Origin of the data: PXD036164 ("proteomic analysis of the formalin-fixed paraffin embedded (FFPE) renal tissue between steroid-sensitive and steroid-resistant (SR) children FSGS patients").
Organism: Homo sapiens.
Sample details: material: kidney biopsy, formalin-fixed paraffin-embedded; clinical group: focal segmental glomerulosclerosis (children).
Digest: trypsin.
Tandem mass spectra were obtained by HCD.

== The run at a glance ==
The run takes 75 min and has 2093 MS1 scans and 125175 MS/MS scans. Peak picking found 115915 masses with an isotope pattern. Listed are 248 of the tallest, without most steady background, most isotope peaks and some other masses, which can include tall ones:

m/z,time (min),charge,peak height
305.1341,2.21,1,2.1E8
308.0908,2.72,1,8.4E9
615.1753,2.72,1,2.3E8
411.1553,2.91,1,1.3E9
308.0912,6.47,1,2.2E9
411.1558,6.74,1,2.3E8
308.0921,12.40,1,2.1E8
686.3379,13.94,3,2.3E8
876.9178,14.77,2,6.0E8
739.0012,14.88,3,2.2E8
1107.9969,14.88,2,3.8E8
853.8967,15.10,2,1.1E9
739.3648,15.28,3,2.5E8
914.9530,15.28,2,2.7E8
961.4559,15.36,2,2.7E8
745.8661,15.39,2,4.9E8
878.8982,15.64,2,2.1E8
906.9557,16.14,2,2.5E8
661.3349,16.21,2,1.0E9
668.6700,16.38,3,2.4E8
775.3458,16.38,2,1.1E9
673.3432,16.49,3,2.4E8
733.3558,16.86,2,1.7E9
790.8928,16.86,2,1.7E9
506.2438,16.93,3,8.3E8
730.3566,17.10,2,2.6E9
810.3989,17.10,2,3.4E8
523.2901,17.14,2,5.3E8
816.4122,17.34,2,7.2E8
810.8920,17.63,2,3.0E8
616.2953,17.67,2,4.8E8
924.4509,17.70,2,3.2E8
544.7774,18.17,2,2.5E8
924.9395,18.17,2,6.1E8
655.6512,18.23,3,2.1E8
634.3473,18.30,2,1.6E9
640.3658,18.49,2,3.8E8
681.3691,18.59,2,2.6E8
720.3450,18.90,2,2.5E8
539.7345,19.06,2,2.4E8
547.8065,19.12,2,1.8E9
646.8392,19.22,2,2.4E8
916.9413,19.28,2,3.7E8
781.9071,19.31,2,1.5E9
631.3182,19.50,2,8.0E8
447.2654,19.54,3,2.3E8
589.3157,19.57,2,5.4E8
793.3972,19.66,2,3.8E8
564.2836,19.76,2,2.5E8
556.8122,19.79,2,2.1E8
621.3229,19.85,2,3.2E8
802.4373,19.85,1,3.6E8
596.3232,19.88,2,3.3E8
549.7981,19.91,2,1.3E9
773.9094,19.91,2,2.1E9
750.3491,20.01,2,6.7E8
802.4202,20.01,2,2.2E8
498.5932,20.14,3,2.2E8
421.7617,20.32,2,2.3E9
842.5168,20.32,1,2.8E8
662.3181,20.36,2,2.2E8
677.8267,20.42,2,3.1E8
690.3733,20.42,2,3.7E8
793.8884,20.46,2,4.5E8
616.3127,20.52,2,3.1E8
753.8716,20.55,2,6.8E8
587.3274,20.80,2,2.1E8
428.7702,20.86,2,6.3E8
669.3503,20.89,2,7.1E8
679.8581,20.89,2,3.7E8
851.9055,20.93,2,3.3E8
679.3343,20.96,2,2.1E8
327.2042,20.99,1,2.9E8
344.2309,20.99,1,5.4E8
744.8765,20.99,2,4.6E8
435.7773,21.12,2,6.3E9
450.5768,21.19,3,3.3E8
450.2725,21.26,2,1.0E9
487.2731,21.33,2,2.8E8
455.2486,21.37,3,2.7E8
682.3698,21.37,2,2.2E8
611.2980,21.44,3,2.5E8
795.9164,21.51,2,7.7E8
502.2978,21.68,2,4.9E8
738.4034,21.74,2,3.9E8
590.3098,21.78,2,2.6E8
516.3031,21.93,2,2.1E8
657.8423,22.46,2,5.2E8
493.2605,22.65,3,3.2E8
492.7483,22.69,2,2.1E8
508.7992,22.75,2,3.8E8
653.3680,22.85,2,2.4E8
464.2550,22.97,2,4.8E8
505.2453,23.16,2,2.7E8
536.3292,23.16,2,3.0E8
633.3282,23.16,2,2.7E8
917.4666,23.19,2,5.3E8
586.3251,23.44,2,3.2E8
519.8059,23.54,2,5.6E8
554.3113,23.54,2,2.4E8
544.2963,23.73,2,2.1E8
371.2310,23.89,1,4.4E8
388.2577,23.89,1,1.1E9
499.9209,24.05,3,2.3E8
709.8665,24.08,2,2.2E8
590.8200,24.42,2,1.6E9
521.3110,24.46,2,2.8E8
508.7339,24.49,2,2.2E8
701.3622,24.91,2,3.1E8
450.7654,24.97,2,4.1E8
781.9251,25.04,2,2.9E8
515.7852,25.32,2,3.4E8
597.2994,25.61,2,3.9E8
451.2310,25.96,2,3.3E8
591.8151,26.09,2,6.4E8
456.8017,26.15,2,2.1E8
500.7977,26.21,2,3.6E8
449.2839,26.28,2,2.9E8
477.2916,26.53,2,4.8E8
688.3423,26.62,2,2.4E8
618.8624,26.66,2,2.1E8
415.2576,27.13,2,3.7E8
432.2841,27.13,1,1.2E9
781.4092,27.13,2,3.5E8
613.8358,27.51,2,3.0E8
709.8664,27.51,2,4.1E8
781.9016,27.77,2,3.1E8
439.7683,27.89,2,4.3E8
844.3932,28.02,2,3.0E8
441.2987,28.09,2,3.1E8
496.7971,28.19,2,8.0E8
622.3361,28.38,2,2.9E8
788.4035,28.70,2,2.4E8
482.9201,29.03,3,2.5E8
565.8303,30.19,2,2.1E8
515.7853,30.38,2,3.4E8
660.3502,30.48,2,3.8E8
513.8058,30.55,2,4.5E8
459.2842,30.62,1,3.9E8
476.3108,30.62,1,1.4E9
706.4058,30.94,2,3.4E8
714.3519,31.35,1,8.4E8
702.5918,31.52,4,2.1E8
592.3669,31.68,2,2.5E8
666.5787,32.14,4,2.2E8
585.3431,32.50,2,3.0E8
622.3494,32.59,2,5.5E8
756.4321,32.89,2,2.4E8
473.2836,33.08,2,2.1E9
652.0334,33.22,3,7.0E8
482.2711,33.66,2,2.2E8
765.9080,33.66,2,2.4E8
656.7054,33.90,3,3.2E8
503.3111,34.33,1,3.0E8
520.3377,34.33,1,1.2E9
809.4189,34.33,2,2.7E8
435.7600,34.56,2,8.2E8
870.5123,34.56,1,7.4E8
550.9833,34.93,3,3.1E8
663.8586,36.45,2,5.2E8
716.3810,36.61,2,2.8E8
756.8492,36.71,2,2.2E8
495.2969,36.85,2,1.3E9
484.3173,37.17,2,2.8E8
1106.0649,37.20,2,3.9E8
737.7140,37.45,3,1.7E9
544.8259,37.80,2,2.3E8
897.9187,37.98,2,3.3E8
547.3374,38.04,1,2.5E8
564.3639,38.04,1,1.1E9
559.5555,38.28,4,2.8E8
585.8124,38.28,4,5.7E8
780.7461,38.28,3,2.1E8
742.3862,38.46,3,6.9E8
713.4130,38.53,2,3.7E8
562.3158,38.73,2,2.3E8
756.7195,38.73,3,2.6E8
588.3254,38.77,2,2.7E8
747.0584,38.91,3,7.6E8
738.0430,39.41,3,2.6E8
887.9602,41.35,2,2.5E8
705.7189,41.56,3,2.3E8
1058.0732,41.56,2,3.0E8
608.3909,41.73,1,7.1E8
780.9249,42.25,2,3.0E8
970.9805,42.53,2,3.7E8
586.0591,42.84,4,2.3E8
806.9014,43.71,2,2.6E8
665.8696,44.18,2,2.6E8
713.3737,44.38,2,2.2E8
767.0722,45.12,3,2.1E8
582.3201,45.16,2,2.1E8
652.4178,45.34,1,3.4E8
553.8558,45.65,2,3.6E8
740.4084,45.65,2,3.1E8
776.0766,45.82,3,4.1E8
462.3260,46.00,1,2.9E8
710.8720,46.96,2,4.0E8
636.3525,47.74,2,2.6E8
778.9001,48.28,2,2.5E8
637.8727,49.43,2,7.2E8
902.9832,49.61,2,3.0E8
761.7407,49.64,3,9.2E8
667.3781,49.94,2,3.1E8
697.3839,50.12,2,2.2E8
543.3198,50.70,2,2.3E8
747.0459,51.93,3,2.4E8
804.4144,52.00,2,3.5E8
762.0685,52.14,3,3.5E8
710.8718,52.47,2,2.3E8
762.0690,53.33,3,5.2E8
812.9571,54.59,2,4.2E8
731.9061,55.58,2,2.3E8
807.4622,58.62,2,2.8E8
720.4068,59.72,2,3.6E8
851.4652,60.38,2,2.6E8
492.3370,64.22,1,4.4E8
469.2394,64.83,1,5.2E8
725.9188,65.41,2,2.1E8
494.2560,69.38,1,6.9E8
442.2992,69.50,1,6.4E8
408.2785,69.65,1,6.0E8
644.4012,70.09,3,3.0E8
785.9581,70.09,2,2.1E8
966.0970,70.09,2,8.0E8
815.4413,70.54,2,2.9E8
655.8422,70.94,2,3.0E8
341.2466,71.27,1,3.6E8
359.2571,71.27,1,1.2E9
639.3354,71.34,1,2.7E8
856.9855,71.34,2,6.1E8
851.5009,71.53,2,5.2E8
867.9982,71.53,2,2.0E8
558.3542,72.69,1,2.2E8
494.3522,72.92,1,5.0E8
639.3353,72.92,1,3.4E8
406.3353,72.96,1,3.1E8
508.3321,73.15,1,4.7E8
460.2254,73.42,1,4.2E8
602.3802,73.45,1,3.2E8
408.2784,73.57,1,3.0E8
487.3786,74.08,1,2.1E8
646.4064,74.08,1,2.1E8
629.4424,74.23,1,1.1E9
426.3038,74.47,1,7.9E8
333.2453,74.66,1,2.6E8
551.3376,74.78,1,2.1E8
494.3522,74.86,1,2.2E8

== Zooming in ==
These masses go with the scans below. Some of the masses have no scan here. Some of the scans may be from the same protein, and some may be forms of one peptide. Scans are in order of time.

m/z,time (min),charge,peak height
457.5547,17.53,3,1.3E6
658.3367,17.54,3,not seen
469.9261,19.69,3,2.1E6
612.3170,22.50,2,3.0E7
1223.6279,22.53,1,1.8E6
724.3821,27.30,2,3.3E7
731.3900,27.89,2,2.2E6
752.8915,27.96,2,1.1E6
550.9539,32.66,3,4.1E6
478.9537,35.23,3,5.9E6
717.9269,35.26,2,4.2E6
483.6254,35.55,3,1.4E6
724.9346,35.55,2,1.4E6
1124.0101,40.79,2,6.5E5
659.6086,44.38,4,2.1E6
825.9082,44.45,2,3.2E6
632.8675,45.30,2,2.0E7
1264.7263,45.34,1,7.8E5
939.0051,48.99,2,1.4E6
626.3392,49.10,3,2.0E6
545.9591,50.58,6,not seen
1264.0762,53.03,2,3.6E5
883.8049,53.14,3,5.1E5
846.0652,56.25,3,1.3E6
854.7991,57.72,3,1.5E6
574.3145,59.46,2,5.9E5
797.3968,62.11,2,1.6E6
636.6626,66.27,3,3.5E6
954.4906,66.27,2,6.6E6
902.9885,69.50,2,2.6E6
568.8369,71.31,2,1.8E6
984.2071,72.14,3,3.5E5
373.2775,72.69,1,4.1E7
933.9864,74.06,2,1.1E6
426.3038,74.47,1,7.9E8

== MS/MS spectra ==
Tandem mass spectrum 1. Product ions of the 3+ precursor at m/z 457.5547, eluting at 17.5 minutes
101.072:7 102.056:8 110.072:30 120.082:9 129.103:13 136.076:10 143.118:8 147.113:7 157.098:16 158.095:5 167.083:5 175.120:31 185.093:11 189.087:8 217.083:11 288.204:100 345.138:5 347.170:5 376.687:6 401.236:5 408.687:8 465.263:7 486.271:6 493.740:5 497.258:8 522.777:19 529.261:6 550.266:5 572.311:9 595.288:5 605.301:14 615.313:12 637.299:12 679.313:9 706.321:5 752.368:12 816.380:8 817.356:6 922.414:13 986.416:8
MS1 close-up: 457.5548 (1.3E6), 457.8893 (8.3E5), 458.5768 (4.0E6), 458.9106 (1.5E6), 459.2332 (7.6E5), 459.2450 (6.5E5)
Match: PSEAGLHEM(ox)DIR, probability 99%
What each peak is: y1 175.120, y2 288.204, y4 550.266, y5 679.313, y6++ 408.687, y8++ 493.740, y9++ 529.261, y11++ 637.299, b2 185.093, y1-NH3 158.095, y4-CH4SO 486.271, y5-CH4SO 615.313, y6-CH4SO 752.368, y6-CH4SO++ 376.687, y11-CH4SO++ 605.301, b2-H2O 167.083, a2 157.098, internal SE-CO 189.087, internal SE 217.083, Imm-E 102.056, Imm-H 110.072

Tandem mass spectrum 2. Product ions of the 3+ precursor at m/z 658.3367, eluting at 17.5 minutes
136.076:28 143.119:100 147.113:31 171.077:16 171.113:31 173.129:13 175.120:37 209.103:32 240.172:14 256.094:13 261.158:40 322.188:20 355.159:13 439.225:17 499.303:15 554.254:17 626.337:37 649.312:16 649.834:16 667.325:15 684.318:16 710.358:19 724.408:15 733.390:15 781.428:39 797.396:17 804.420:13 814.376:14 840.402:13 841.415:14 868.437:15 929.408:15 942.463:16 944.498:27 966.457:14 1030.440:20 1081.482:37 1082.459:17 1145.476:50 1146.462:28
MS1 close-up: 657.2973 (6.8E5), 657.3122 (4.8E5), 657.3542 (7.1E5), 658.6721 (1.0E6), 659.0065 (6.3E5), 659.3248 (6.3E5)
Match: LSPK(me)HPESNTAGM(ox)DIFAK, probability 25%; LSPKHPE(me)SNTAGM(ox)DIFAK, probability 10%; something unlisted, probability 65%
The fragments leave the site open.
What each peak is, taking the likeliest candidate: y1 147.113, y7 797.396, y8 868.437, y7-CH4SO 733.390, y8-CH4SO 804.420, a2 173.129

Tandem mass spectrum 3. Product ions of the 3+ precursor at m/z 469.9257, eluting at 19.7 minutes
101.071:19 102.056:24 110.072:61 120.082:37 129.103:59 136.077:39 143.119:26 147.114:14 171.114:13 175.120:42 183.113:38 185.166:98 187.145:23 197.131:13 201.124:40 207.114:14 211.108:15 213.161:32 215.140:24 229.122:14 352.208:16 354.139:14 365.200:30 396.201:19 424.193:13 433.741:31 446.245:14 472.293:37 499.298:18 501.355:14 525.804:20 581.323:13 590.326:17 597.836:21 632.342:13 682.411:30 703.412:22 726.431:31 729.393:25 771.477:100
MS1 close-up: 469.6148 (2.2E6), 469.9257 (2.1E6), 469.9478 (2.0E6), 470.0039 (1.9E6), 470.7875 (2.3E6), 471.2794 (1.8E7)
Match: EVEIAYSDVAK(me2)R, probability 85%; something unlisted, probability 15%
What each peak is: y1 175.120, y4 501.355, y6 703.412, y6++ 352.208, y7++ 433.741, y9++ 525.804, y10++ 590.326, b2 229.122, y10-H2O++ 581.323, b2-H2O 211.108, a1 102.056, a2 201.124, Imm-Y 136.077

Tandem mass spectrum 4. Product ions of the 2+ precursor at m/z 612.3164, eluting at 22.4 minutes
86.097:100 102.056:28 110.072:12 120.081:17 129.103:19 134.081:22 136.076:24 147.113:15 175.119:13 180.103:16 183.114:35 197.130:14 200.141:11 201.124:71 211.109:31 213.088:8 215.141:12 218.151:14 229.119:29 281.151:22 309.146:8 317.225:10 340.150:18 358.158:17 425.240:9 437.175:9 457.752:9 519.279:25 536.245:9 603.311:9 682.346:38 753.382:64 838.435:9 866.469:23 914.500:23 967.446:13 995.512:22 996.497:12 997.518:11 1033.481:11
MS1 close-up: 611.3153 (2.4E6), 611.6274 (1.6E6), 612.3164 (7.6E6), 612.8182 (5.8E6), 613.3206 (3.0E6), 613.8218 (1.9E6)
Match: EVEIAYSDVAK, probability 99%
What each peak is: y1 147.113, y2 218.151, y5 519.279, y6 682.346, y7 753.382, y8 866.469, y9 995.512, b2 229.119, b3 358.158, y1-H2O 129.103, y2-H2O 200.141, b2-H2O 211.109, b3-H2O 340.150, a1 102.056, a2 201.124, precursor-H2O++ 603.311, Imm-L/I 86.097, Imm-Y 136.076

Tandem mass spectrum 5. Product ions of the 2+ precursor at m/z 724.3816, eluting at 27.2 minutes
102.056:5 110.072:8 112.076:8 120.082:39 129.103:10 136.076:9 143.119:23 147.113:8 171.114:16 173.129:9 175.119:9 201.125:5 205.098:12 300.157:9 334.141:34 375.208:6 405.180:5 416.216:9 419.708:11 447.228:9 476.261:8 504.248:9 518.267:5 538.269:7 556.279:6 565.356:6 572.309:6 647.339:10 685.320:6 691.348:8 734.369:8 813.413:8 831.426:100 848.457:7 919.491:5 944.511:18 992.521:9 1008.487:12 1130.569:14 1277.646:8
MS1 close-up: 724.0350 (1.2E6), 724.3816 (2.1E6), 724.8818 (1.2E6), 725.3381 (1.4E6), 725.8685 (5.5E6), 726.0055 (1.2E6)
Match: AVFGELPSGGGTVEK, probability 99%
What each peak is: y1 147.113, y7 647.339, y8 734.369, y9 831.426, y9++ 416.216, y10 944.511, y12 1130.569, y13 1277.646, b2 171.114, b4 375.208, b5 504.248, y1-H2O 129.103, y6-H2O 572.309, y9-H2O 813.413, a2 143.119, internal TV-CO 173.129, internal TV 201.125, internal FG 205.098, internal GEL 300.157, internal FGE 334.141, internal FGEL 447.228, Imm-E 102.056, Imm-F 120.082

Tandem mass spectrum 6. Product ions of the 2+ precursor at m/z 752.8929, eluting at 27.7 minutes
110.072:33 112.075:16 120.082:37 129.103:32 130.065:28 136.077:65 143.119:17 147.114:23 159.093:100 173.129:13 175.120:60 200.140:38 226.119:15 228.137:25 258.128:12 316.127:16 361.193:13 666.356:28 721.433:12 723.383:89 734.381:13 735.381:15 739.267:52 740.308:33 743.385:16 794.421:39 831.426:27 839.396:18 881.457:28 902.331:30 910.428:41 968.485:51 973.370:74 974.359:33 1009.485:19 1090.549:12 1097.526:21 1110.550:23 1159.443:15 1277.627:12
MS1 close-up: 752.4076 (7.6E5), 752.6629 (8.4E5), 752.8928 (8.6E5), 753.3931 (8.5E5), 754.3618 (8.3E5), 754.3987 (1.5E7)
Match: (cam)-AVFGELPSGGGTVEK, probability 35%; something unlisted, probability 65%
What each peak is: y1 147.114, y8 734.381, y9 831.426, y13 1277.627, b2 228.137, y1-H2O 129.103, a2 200.140, Imm-F 120.082

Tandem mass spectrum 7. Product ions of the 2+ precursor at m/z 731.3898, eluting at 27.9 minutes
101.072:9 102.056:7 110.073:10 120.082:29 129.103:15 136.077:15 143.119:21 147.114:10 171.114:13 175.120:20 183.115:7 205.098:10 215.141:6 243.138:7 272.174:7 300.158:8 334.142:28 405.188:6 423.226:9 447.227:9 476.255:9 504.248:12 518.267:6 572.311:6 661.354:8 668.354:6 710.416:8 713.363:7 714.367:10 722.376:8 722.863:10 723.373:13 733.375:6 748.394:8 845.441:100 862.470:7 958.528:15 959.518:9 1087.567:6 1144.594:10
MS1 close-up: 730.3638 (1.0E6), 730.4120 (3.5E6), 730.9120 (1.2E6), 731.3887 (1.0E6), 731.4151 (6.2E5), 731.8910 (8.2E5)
Against scan 5, this peptide measures about 14.02 Da heavier. The peaks in common include scan 5's b2, b5 and y1. Moved by the same mass, divided by the ion's charge: scan 5's y7 to 661.354, y8 to 748.394, y9 to 845.441, y9++ to 423.226, y10 to 958.528.
Match: AVFGELPSGGGTVE(me)K, probability 80%; something unlisted, probability 20%
What each peak is: y1 147.114, y7 661.354, y8 748.394, y9 845.441, y9++ 423.226, y10 958.528, y11 1087.567, y12 1144.594, b2 171.114, b5 504.248, y1-H2O 129.103, a2 143.119, a5 476.255, precursor-H2O++ 722.376, internal FG 205.098, internal EL-CO 215.141, internal EL 243.138, internal GEL 300.158, internal FGE 334.142, internal FGEL 447.227, Imm-E 102.056, Imm-F 120.082

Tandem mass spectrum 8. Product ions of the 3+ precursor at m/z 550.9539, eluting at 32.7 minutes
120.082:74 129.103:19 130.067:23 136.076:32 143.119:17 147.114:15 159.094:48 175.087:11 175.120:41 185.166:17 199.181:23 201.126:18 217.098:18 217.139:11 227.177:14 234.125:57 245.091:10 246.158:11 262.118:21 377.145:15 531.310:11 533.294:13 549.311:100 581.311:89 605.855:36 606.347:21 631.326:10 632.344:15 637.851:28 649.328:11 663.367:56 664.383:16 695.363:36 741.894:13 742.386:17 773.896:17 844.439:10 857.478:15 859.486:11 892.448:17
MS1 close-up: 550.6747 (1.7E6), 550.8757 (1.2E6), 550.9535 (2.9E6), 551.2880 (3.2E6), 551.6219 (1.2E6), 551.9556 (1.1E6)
Match: NFDIPK(me2)EM(ox)TGIWR, probability 55%; NFDIP(ox)K(me2)EMTGIWR, probability 30%; something unlisted, probability 15%
The fragments leave the site open.
What each peak is, taking the likeliest candidate: y1 175.120, y4 531.310, y5 632.344, y9++ 581.311, y10++ 637.851, y11++ 695.363, b2 262.118, b3 377.145, y9-CH4SO++ 549.311, y10-CH4SO++ 605.855, y11-CH4SO++ 663.367, b2-NH3 245.091, a2 234.125, Imm-F 120.082, Imm-W 159.094

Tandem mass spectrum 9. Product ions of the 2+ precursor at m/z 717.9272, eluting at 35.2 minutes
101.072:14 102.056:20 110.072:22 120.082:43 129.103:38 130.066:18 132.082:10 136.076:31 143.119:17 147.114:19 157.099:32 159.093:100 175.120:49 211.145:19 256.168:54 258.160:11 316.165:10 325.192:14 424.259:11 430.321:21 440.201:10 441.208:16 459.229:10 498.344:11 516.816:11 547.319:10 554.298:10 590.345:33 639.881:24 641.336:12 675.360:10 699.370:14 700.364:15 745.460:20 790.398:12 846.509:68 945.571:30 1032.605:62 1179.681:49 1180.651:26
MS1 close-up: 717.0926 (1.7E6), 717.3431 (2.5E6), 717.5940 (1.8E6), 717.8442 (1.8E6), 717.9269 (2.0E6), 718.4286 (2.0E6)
Match: GVVFSVTTVDLK(me)R, probability 85%; something unlisted, probability 15%
What each peak is: y1 175.120, y3 430.321, y6 745.460, y7 846.509, y8 945.571, y9 1032.605, y9++ 516.816, y10 1179.681, y10++ 590.345, y11++ 639.881, b2 157.099, b3 256.168, a2 129.103, Imm-F 120.082

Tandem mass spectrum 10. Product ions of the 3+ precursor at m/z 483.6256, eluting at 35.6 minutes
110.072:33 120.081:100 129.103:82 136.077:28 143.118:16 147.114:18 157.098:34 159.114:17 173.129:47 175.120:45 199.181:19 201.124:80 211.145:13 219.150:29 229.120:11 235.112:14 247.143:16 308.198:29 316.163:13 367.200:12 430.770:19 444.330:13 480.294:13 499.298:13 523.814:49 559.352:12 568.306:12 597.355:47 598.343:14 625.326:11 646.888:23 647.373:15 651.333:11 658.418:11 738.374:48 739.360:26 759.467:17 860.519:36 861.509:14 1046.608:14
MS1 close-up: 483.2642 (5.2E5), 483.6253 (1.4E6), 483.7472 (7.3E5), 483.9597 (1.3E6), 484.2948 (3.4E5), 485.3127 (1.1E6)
Against scan 9, the neutral mass is about 14.02 Da heavier. The peaks in common include that scan's b2 and y1. Shifted by that mass, divided by the ion's charge: that scan's y3 to 444.330, y6 to 759.467, y7 to 860.519, y9 to 1046.608, y9++ to 523.814.
Match: GVVFSVTTVDLK(me2)R, probability 85%; something unlisted, probability 15%
What each peak is: y1 175.120, y3 444.330, y4 559.352, y5 658.418, y6 759.467, y7 860.519, y7++ 430.770, y8++ 480.294, y9 1046.608, y9++ 523.814, y10++ 597.355, y11++ 646.888, b2 157.098, a2 129.103, internal VT-CO 173.129, internal VT 201.124, internal VF-CO 219.150, internal DL 229.120, internal VF 247.143, Imm-F 120.081

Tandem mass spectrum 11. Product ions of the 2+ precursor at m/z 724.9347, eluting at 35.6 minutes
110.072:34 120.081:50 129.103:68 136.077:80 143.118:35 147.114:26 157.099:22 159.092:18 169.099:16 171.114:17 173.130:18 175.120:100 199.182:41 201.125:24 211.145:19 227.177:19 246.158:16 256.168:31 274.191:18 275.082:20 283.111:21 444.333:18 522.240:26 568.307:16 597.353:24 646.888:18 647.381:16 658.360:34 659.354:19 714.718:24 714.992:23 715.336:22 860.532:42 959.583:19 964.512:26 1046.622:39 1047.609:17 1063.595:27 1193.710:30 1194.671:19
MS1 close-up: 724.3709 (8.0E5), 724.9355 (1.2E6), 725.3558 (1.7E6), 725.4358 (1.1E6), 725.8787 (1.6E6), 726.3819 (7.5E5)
The same neutral mass as scan 10, at another charge and at about the same time. The peaks in common include that scan's b2, y1, y3, y7, y9, y10++ and y11++.
Match: GVVFSVTTVDLK(me2)R, probability 90%
What each peak is: y1 175.120, y3 444.333, y7 860.532, y9 1046.622, y10 1193.710, y10++ 597.353, y11++ 646.888, b2 157.099, b3 256.168, a2 129.103, internal VT-CO 173.130, internal VT 201.125, Imm-F 120.081

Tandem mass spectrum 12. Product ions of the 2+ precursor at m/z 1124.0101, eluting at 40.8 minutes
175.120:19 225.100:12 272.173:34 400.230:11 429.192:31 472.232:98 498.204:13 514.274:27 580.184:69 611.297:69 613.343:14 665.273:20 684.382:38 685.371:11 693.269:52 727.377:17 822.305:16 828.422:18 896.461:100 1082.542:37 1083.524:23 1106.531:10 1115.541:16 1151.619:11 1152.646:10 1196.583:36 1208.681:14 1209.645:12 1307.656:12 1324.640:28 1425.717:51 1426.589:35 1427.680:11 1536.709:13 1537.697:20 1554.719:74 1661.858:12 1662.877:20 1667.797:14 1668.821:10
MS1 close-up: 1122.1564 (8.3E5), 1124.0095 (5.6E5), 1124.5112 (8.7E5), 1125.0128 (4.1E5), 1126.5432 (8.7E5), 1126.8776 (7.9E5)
Match: HSGFC(triox)LETQNWPDAVNQPR, probability 90%
What each peak is: y1 175.120, y2 272.173, y3 400.230, y4 514.274, y5 613.343, y6 684.382, y8 896.461, y9 1082.542, y10 1196.583, y11 1324.640, y13 1554.719, y14 1667.797, b2 225.100, b4 429.192, b5 580.184, b6 693.269, b7 822.305, y13-H2O 1536.709, y13-NH3 1537.697, a6 665.273

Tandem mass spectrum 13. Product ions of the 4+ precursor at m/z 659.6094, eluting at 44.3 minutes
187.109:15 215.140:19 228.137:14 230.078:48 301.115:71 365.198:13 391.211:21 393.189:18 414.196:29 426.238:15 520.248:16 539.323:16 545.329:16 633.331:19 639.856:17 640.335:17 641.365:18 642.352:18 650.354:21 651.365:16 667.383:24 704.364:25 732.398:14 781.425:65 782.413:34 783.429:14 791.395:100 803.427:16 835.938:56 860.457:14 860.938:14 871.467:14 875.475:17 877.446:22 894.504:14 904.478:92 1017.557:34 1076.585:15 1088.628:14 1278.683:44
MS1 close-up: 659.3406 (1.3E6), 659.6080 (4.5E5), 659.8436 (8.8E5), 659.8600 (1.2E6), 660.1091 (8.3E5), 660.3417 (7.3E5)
Match: K(me)PADLQNLAPGTHPPFITFNSEVK, probability 30%; KPAD(me)LQNLAPGTHPPFITFNSEVK, probability 10%; something unlisted, probability 60%
The fragments leave the site open.
What each peak is, taking the likeliest candidate: y11 1278.683, y15++ 835.938, b4 426.238, b5 539.323, b6 667.383, b7 781.425, b8 894.504, b6-NH3 650.354, internal PGTH 393.189

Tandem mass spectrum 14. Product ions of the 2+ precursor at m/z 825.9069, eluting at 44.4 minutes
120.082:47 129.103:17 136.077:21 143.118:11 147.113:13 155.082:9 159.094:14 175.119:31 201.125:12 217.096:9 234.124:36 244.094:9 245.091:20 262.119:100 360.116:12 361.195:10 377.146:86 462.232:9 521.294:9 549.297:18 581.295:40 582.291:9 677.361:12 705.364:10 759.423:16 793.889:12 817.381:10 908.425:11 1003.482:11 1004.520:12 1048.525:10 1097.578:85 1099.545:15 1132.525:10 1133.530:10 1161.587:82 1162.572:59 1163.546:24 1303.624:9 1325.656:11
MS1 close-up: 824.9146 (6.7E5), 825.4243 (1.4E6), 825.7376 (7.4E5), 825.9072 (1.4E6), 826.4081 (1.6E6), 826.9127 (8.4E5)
Match: NFDIPK(fo)EM(ox)TGIWR, probability 70%; NFDIP(ox)K(fo)EMTGIWR, probability 20%
The fragments leave the site open.
What each peak is, taking the likeliest candidate: y1 175.119, y2 361.195, y7 908.425, y9 1161.587, y9++ 581.295, b2 262.119, b3 377.146, y9-CH4SO 1097.578, b2-NH3 245.091, b3-NH3 360.116, a2 234.124, precursor-NH3++ 817.381, Imm-F 120.082, Imm-W 159.094

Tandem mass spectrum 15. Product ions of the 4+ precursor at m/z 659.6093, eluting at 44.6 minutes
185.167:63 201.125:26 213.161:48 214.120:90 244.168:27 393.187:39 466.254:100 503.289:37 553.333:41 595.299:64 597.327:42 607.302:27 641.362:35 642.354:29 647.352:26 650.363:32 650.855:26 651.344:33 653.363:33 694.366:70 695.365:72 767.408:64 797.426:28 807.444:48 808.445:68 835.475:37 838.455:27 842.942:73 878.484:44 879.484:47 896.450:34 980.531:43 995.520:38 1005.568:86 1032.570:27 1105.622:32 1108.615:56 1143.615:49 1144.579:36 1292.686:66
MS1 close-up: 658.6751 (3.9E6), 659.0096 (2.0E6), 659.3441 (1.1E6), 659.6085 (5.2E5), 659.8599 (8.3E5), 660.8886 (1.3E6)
Match: KPADLQNLAPGTHPPFITFNSE(me)VK, probability 25%; KPADLQNLAPGTHPPFITFNSEVK(me), probability 5%; something unlisted, probability 70%
The fragments leave the site open.
What each peak is, taking the likeliest candidate: y11 1292.686, b6 653.363, b7 767.408, b11 1105.622, b16++ 842.942

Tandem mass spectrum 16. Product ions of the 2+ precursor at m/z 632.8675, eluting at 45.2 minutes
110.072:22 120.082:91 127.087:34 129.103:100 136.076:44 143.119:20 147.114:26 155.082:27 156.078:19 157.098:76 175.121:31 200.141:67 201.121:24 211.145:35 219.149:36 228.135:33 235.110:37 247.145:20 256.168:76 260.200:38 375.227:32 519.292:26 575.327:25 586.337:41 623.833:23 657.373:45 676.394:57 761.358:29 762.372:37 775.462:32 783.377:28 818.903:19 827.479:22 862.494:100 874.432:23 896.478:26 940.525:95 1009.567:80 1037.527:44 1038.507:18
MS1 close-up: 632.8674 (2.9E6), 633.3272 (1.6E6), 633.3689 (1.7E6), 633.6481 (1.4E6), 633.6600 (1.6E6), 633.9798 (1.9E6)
Against scan 9, this peptide measures about 170.12 Da lighter. Recurring here: that scan's b2 and b3. Shifted by that mass: scan 9's y3 to 260.200 (y2 here), y7 to 676.394 (y6 here), y8 to 775.462 (y7 here), y9 to 862.494 (y8 here), y10 to 1009.567 (y9 here).
Match: GVVFSVTTVDLK, probability 99%
What each peak is: y1 147.114, y2 260.200, y3 375.227, y6 676.394, y7 775.462, y8 862.494, y9 1009.567, b2 157.098, b3 256.168, a2 129.103, internal VF-CO 219.149, internal FS 235.110, internal VF 247.145, Imm-F 120.082

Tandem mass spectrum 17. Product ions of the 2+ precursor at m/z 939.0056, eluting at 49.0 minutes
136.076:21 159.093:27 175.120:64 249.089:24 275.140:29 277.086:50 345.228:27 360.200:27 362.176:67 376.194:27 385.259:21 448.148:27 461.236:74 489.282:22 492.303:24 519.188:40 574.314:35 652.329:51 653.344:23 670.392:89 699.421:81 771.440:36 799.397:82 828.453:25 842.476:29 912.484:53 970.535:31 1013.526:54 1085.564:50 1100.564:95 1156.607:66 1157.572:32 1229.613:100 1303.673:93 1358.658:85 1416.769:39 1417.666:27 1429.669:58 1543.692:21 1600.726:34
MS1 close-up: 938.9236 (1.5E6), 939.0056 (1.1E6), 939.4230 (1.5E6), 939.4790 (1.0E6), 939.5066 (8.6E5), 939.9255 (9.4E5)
Match: TIM(ox)VLFADQATPTSPIR, probability 99%
What each peak is: y1 175.120, y3 385.259, y6 670.392, y7 771.440, y8 842.476, y9 970.535, y10 1085.564, y11 1156.607, y12 1303.673, y13 1416.769, b3 362.176, internal IM(ox)V 360.200

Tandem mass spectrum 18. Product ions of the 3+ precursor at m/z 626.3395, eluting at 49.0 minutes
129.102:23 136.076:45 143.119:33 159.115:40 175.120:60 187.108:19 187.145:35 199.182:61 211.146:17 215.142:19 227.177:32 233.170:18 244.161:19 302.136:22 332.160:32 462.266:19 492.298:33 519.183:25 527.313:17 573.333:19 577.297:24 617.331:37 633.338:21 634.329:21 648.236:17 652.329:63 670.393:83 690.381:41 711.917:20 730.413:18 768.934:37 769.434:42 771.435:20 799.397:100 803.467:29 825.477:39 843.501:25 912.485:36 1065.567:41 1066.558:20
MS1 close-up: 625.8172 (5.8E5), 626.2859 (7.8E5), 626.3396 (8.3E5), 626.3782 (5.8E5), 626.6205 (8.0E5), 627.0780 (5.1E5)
Same neutral mass as scan 17, at another charge and at about the same time. Shared peaks include that scan's y1, y6 and y7.
Match: TIM(ox)VLFADQATPTSPIR, probability 80%; something unlisted, probability 20%
What each peak is: y1 175.120, y5 573.333, y6 670.393, y7 771.435, y12++ 652.329, b2 215.142, a2 187.145

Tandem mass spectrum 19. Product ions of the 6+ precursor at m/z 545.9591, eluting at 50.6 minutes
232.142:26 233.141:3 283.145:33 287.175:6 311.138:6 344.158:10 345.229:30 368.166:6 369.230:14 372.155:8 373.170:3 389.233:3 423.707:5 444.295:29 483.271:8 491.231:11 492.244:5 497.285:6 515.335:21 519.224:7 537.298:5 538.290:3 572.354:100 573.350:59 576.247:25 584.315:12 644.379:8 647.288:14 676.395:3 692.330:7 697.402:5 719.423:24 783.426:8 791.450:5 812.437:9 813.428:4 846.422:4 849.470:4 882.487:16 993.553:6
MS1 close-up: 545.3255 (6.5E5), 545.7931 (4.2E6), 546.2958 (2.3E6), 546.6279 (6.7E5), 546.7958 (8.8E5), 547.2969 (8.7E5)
Match: QGRASDVVLGFAELEGYLQ(deam)KQPYFGAVIGR isolated at M+1, probability 45%; QGRASDVVLGFAELEGYLQKQ(deam)PYFGAVIGR isolated at M+1, probability 35%; QGRASDVVLGFAELEGYLQKQPYFGAVIGR isolated at M+2, probability 5%
A deamidated peptide is hard to tell from a heavier isotope of the unmodified one.
What each peak is, taking the likeliest candidate: y2 232.142, y3 345.229, y4 444.295, y5 515.335, y6 572.354, y7 719.423, y8 882.487, b8 813.428, y14-NH3++ 812.437, internal YF-CO 283.145, internal YF 311.138

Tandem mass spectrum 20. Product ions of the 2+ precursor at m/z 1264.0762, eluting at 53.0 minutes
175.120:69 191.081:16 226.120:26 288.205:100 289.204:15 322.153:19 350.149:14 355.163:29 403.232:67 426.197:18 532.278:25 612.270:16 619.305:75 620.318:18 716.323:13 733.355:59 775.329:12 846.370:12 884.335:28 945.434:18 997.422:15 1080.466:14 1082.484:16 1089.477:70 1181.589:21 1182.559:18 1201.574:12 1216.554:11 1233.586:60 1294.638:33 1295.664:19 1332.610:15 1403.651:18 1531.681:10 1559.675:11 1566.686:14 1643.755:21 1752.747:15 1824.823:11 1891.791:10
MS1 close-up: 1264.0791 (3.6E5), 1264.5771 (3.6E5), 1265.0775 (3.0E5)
Match: YWPQEAGEYAVHVLC(triox)NSEDIR, probability 90%
What each peak is: y1 175.120, y2 288.205, y3 403.232, y4 532.278, y5 619.305, y6 733.355, y7 884.335, y8 997.422, y11 1332.610, y12 1403.651, y19++ 1089.477, b2 350.149, b6 775.329, b12++ 716.323, b14 1643.755, y19-H2O++ 1080.466, b16-NH3 1891.791, a2 322.153, internal PQ 226.120, internal PQE 355.163, internal PQEA 426.197

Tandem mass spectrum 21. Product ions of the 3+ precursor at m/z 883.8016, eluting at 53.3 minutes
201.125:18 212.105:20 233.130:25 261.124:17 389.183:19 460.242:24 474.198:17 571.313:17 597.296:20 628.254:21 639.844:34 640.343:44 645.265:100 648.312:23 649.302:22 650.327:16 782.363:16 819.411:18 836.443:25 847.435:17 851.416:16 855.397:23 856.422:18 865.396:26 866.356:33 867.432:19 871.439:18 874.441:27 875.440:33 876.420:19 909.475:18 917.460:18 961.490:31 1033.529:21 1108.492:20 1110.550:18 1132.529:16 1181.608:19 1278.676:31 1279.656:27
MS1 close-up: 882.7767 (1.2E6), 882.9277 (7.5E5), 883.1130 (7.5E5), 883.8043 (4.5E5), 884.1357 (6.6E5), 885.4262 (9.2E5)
Match: K(fo)PADLQNLAPGTHPPFITFNSEVK, probability 25%; something unlisted, probability 75%
What each peak is: y10 1181.608, y11 1278.676, y11++ 639.844, y16++ 871.439, y8-H2O++ 460.242, y11++ iso1 640.343

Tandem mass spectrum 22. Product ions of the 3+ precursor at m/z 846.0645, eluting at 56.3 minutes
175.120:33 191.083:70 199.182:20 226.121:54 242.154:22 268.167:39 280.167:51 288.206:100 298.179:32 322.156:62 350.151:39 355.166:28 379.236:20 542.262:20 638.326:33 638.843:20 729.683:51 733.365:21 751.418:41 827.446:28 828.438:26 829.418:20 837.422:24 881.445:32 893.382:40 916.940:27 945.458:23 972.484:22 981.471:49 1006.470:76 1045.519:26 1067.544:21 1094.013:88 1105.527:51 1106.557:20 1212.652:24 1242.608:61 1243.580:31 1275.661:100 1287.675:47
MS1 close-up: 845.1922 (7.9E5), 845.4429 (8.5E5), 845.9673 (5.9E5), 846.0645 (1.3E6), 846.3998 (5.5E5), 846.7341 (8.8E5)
Relative to scan 20, this peptide measures about 9.03 Da heavier. The peaks in common include scan 20's b2, y1 and y2. Shifted by that mass, divided by the ion's charge: that scan's y7 to 893.382, y8 to 1006.470, y19++ to 1094.013.
Match: YWPQEAGEYAVHVLC(cam)NSEDIR, probability 90%
What each peak is: y1 175.120, y2 288.206, y7 893.382, y8 1006.470, y9 1105.527, y10 1242.608, y16++ 916.940, y17++ 981.471, y19++ 1094.013, y19+++ 729.683, b2 350.151, a2 322.156, internal PQE 355.166

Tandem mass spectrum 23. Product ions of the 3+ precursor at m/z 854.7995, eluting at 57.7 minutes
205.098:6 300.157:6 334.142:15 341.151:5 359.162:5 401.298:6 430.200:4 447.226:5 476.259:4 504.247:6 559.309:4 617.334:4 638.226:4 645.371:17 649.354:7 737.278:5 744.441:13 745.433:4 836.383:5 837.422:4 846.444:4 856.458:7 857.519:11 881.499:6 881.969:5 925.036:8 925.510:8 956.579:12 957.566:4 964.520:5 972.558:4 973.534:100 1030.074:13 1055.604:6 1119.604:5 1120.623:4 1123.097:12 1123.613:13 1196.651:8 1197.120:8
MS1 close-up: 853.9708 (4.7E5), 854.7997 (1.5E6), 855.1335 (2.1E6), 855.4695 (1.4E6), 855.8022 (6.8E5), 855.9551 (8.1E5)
Match: AVFGELPSGGGTVEK(me)FQLQSDLLR, probability 25%; AVFGELPSGGGTVE(me)KFQLQSDLLR, probability 10%; something unlisted, probability 65%
The fragments leave the site open.
What each peak is, taking the likeliest candidate: y3 401.298, y8 972.558, y9 1119.604, y12++ 745.433, y16++ 881.499, y18++ 973.534, y19++ 1030.074, y21++ 1123.097, y22++ 1196.651, b5 504.247, b6 617.334, y18-H2O++ 964.520, a5 476.259, internal FG 205.098, internal GEL 300.157, internal FGE 334.142, internal FGEL 447.226

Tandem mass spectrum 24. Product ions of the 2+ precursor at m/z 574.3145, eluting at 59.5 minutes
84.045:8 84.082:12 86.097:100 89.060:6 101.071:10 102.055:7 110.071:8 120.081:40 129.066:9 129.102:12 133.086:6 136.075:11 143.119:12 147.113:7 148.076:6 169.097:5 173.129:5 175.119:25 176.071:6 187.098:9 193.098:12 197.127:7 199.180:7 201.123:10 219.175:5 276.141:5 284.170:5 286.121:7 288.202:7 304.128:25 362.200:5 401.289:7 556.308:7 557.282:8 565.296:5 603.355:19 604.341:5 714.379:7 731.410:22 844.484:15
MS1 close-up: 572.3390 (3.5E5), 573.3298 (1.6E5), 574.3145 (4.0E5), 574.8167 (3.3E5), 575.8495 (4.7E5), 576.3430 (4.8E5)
Match: (fo)-FQLQSDLLR, probability 85%; something unlisted, probability 15%
What each peak is: y1 175.119, y2 288.202, y3 401.289, y5 603.355, y6 731.410, y7 844.484, b1 176.071, b2 304.128, y6-NH3 714.379, b2-H2O 286.121, a1 148.076, precursor-H2O++ 565.296, Imm-Q-NH3 84.045, Imm-L/I 86.097, Imm-Q 101.071, Imm-F 120.081

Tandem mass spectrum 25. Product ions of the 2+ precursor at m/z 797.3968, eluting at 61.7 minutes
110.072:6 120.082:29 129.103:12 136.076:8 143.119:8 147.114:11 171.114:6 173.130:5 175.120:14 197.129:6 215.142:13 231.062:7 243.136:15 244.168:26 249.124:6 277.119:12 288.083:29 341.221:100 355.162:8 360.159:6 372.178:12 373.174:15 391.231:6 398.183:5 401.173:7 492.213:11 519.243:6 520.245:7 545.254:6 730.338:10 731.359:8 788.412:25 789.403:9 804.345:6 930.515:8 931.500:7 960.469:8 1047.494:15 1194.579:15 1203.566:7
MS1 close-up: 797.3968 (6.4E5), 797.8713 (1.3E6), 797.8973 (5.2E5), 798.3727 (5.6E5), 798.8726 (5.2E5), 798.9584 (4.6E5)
Match: IEEFLEEVLC(triox)PPK, probability 90%
What each peak is: y1 147.114, y2 244.168, y3 341.221, y4 492.213, b2 243.136, b3 372.178, b4 519.243, y1-H2O 129.103, a2 215.142, internal EF-CO 249.124, internal EF 277.119, Imm-F 120.082

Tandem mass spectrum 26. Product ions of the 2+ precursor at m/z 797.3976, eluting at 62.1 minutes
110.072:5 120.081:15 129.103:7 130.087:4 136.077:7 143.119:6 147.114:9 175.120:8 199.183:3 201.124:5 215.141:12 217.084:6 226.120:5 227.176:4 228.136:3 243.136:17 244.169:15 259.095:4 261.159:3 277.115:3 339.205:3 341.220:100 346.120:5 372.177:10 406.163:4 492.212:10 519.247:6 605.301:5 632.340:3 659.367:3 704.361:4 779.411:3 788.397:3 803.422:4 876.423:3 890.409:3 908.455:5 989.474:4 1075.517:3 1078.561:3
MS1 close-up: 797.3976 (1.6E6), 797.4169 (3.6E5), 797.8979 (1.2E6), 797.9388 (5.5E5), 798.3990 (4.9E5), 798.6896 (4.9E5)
The same precursor as scan 25 and at about the same time. Recurring here: that scan's b2, b3, b4, y1, y2, y3 and y4.
Match: IEEFLEEVLC(triox)PPK, probability 90%
What each peak is: y1 147.114, y2 244.169, y3 341.220, y4 492.212, y5 605.301, y6 704.361, y9 1075.517, b2 243.136, b3 372.177, b4 519.247, b5 632.340, b7 890.409, b8 989.474, y1-H2O 129.103, y1-NH3 130.087, a2 215.141, precursor-H2O++ 788.397, internal EE 259.095, internal FL 261.159, internal EEF 406.163, Imm-F 120.081

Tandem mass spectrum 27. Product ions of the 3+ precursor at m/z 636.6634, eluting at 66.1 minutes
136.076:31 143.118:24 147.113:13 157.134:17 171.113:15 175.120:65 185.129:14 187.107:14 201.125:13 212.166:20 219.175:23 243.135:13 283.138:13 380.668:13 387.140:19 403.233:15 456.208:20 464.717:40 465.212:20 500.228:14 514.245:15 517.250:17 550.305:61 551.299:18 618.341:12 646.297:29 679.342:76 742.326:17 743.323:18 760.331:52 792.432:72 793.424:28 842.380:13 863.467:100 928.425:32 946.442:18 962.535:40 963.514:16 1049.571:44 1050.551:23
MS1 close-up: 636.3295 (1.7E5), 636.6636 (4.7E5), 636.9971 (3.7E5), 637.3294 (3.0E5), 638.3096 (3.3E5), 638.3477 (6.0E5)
Match: QM(ox)QLENVSVALEFLDR, probability 99%
What each peak is: y1 175.120, y3 403.233, y4 550.305, y5 679.342, y6 792.432, y7 863.467, y8 962.535, y9 1049.571, b4 517.250, b5 646.297, b6 760.331, b8 946.442, b3-NH3 387.140, b4-NH3 500.228, b6-H2O 742.326, b6-NH3 743.323, b7-NH3 842.380, b8-H2O 928.425, internal VA-CO 143.118, internal AL-CO 157.134, internal VA 171.113, internal AL 185.129, internal VS 187.107, internal LE 243.135

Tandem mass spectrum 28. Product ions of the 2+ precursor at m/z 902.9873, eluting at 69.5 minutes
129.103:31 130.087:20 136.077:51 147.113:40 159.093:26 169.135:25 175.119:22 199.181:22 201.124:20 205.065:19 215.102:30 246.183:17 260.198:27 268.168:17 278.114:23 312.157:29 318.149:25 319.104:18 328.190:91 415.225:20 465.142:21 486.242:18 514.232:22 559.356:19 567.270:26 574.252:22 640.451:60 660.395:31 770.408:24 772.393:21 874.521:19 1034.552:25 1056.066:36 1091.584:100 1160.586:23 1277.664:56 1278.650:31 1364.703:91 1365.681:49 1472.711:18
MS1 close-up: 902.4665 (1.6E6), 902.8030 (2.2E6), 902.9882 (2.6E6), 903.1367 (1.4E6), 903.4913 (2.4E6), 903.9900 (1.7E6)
Match: VDIISWGC(cam)TITALEVK, probability 99%
What each peak is: y1 147.113, y2 246.183, y5 559.356, y6 660.395, y8 874.521, y9 1034.552, y10 1091.584, y11 1277.664, y12 1364.703, b2 215.102, b3 328.190, y1-H2O 129.103, y1-NH3 130.087, internal IS 201.124, Imm-W 159.093

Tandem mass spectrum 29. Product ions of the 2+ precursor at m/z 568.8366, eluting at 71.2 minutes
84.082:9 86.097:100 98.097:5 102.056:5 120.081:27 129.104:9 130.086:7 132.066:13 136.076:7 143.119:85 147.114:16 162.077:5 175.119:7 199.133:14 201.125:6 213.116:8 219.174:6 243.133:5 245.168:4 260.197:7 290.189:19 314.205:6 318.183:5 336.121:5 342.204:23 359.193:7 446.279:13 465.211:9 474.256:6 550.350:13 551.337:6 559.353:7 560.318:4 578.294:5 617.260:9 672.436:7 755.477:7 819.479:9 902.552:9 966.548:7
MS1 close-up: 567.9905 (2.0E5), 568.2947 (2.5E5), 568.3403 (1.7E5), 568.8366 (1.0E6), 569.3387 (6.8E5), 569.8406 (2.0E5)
Match: (cam)-LFM(ox)ILWLK, probability 85%; something unlisted, probability 15%
What each peak is: y1 147.114, y2 260.197, y3 446.279, y4 559.353, y5 672.436, y6 819.479, y7 966.548, b2 318.183, b3 465.211, b4 578.294, y1-H2O 129.104, y1-NH3 130.086, y6-CH4SO 755.477, y7-CH4SO 902.552, a1 143.119, a2 290.189, precursor-NH3++ 560.318, Imm-K-NH3 84.082, Imm-L/I 86.097, Imm-F 120.081

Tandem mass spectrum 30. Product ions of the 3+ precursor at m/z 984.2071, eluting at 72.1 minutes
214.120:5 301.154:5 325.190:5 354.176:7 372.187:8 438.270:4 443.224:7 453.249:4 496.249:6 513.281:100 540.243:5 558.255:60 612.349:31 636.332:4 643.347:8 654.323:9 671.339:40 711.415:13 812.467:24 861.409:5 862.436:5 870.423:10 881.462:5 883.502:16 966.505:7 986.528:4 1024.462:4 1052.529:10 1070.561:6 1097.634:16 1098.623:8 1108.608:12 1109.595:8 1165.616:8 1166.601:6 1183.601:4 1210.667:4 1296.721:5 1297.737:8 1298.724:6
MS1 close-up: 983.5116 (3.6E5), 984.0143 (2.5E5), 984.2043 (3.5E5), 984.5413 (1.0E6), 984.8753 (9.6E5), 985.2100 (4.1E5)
Match: (cam)-VGSAADIPINISETDLSLLTATVVPPSGR, probability 75%; something unlisted, probability 25%
What each peak is: y5 513.281, y6 612.349, y7 711.415, y8 812.467, y9 883.502, y11 1097.634, y13 1297.737, b2 214.120, b3 301.154, b4 372.187, b5 443.224, b6 558.255, b7 671.339, b11 1108.608, y5-NH3 496.249, b4-H2O 354.176, b6-H2O 540.243, a7 643.347, internal PIN 325.190, internal IPIN 438.270

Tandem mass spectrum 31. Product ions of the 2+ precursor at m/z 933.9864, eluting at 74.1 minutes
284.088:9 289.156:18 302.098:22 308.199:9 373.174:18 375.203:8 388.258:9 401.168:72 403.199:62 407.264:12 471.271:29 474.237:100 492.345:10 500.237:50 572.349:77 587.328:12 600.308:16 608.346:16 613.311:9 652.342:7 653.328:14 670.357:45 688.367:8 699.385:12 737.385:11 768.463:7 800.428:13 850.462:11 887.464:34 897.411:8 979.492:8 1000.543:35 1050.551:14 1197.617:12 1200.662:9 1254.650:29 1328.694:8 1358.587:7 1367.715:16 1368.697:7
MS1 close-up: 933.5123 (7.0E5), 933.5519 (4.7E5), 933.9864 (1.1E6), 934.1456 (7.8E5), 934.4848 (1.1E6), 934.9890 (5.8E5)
Match: (fo)-ASDVVLGFAELEGYLQK, probability 90%
What each peak is: y3 388.258, y5 608.346, y6 737.385, y7 850.462, y9 1050.551, y10 1197.617, y11 1254.650, y12 1367.715, b3 302.098, b4 401.168, b5 500.237, b6 613.311, b3-H2O 284.088, b7-H2O 652.342, a4 373.174

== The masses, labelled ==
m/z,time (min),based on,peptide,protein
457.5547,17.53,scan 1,PSEAGLHEM(ox)DIR,FLNA
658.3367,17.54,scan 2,LSPK(me)HPESNTAGM(ox)DIFAK (only a guess),"CLIC4, if the peptide is right"
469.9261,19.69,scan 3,EVEIAYSDVAK(me2)R,CLIC4
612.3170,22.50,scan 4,EVEIAYSDVAK,CLIC4
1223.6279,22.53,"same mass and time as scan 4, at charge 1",EVEIAYSDVAK,CLIC4
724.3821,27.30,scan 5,AVFGELPSGGGTVEK,GALM
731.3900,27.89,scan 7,AVFGELPSGGGTVE(me)K (uncertain),"GALM, if the peptide is right"
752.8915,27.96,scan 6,(cam)-AVFGELPSGGGTVEK (only a guess),"GALM, if the peptide is right"
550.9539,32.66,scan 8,NFDIPK(me2)EM(ox)TGIWR (site uncertain),CLIC4
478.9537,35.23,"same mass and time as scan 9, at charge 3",GVVFSVTTVDLK(me)R,CLIC4
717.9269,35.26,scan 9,GVVFSVTTVDLK(me)R,CLIC4
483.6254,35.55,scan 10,GVVFSVTTVDLK(me2)R,CLIC4
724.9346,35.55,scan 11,GVVFSVTTVDLK(me2)R,CLIC4
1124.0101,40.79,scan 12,HSGFC(triox)LETQNWPDAVNQPR,GALM
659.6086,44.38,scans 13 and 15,K(me)PADLQNLAPGTHPPFITFNSEVK (only a guess),"CLIC4, if the peptide is right"
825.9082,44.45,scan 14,NFDIPK(fo)EM(ox)TGIWR (site uncertain),CLIC4
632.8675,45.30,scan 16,GVVFSVTTVDLK,CLIC4
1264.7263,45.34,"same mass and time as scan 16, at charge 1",GVVFSVTTVDLK,CLIC4
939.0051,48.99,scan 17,TIM(ox)VLFADQATPTSPIR,FLNA
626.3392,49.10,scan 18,TIM(ox)VLFADQATPTSPIR (uncertain),"FLNA, if the peptide is right"
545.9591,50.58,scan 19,QGRASDVVLGFAELEGYLQ(deam)KQPYFGAVIGR isolated at M+1 (uncertain),GALM
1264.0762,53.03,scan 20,YWPQEAGEYAVHVLC(triox)NSEDIR,FLNA
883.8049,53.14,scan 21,K(fo)PADLQNLAPGTHPPFITFNSEVK (only a guess),"CLIC4, if the peptide is right"
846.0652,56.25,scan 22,YWPQEAGEYAVHVLC(cam)NSEDIR,FLNA
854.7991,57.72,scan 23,AVFGELPSGGGTVEK(me)FQLQSDLLR (only a guess),"GALM, if the peptide is right"
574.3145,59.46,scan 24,(fo)-FQLQSDLLR,GALM
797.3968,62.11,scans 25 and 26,IEEFLEEVLC(triox)PPK,CLIC4
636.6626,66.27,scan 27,QM(ox)QLENVSVALEFLDR,FLNA (or a close relative)
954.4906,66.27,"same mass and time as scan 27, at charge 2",QM(ox)QLENVSVALEFLDR,FLNA (or a close relative)
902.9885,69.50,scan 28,VDIISWGC(cam)TITALEVK,GALM
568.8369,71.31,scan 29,(cam)-LFM(ox)ILWLK,CLIC4 (or a close relative)
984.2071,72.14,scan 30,(cam)-VGSAADIPINISETDLSLLTATVVPPSGR (uncertain),"FLNA, if the peptide is right"
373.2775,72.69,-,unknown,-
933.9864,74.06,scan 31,(fo)-ASDVVLGFAELEGYLQK,GALM
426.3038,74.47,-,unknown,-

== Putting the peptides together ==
- Scans 1, 17, 20, 22 and 27: 4 peptides of Filamin-A (FLNA, P21333). These scans cover residues 101-116, 635-655, 847-863 and 1834-1845 of its 2647 residues. 1 of the peptides could also come from a close relative. Scans 18 and 30 may belong here too.
- Scans 3, 4, 8, 9, 10, 11, 14, 16, 25, 26 and 29: 7 peptides of Chloride intracellular channel protein 4 (CLIC4, Q9Y696). These scans cover residues 41-61, 91-103, 207-219 and 239-250 of its 253 residues. 1 of the peptides could also come from a close relative. Scans 2, 13, 15 and 21 may belong here too.
- Scans 5, 12, 19, 24, 28 and 31: 6 peptides of Galactose mutarotase (GALM, Q96C23). These scans cover residues 7-46, 49-78 and 301-319 of its 342 residues. Scans 6, 7 and 23 may belong here too.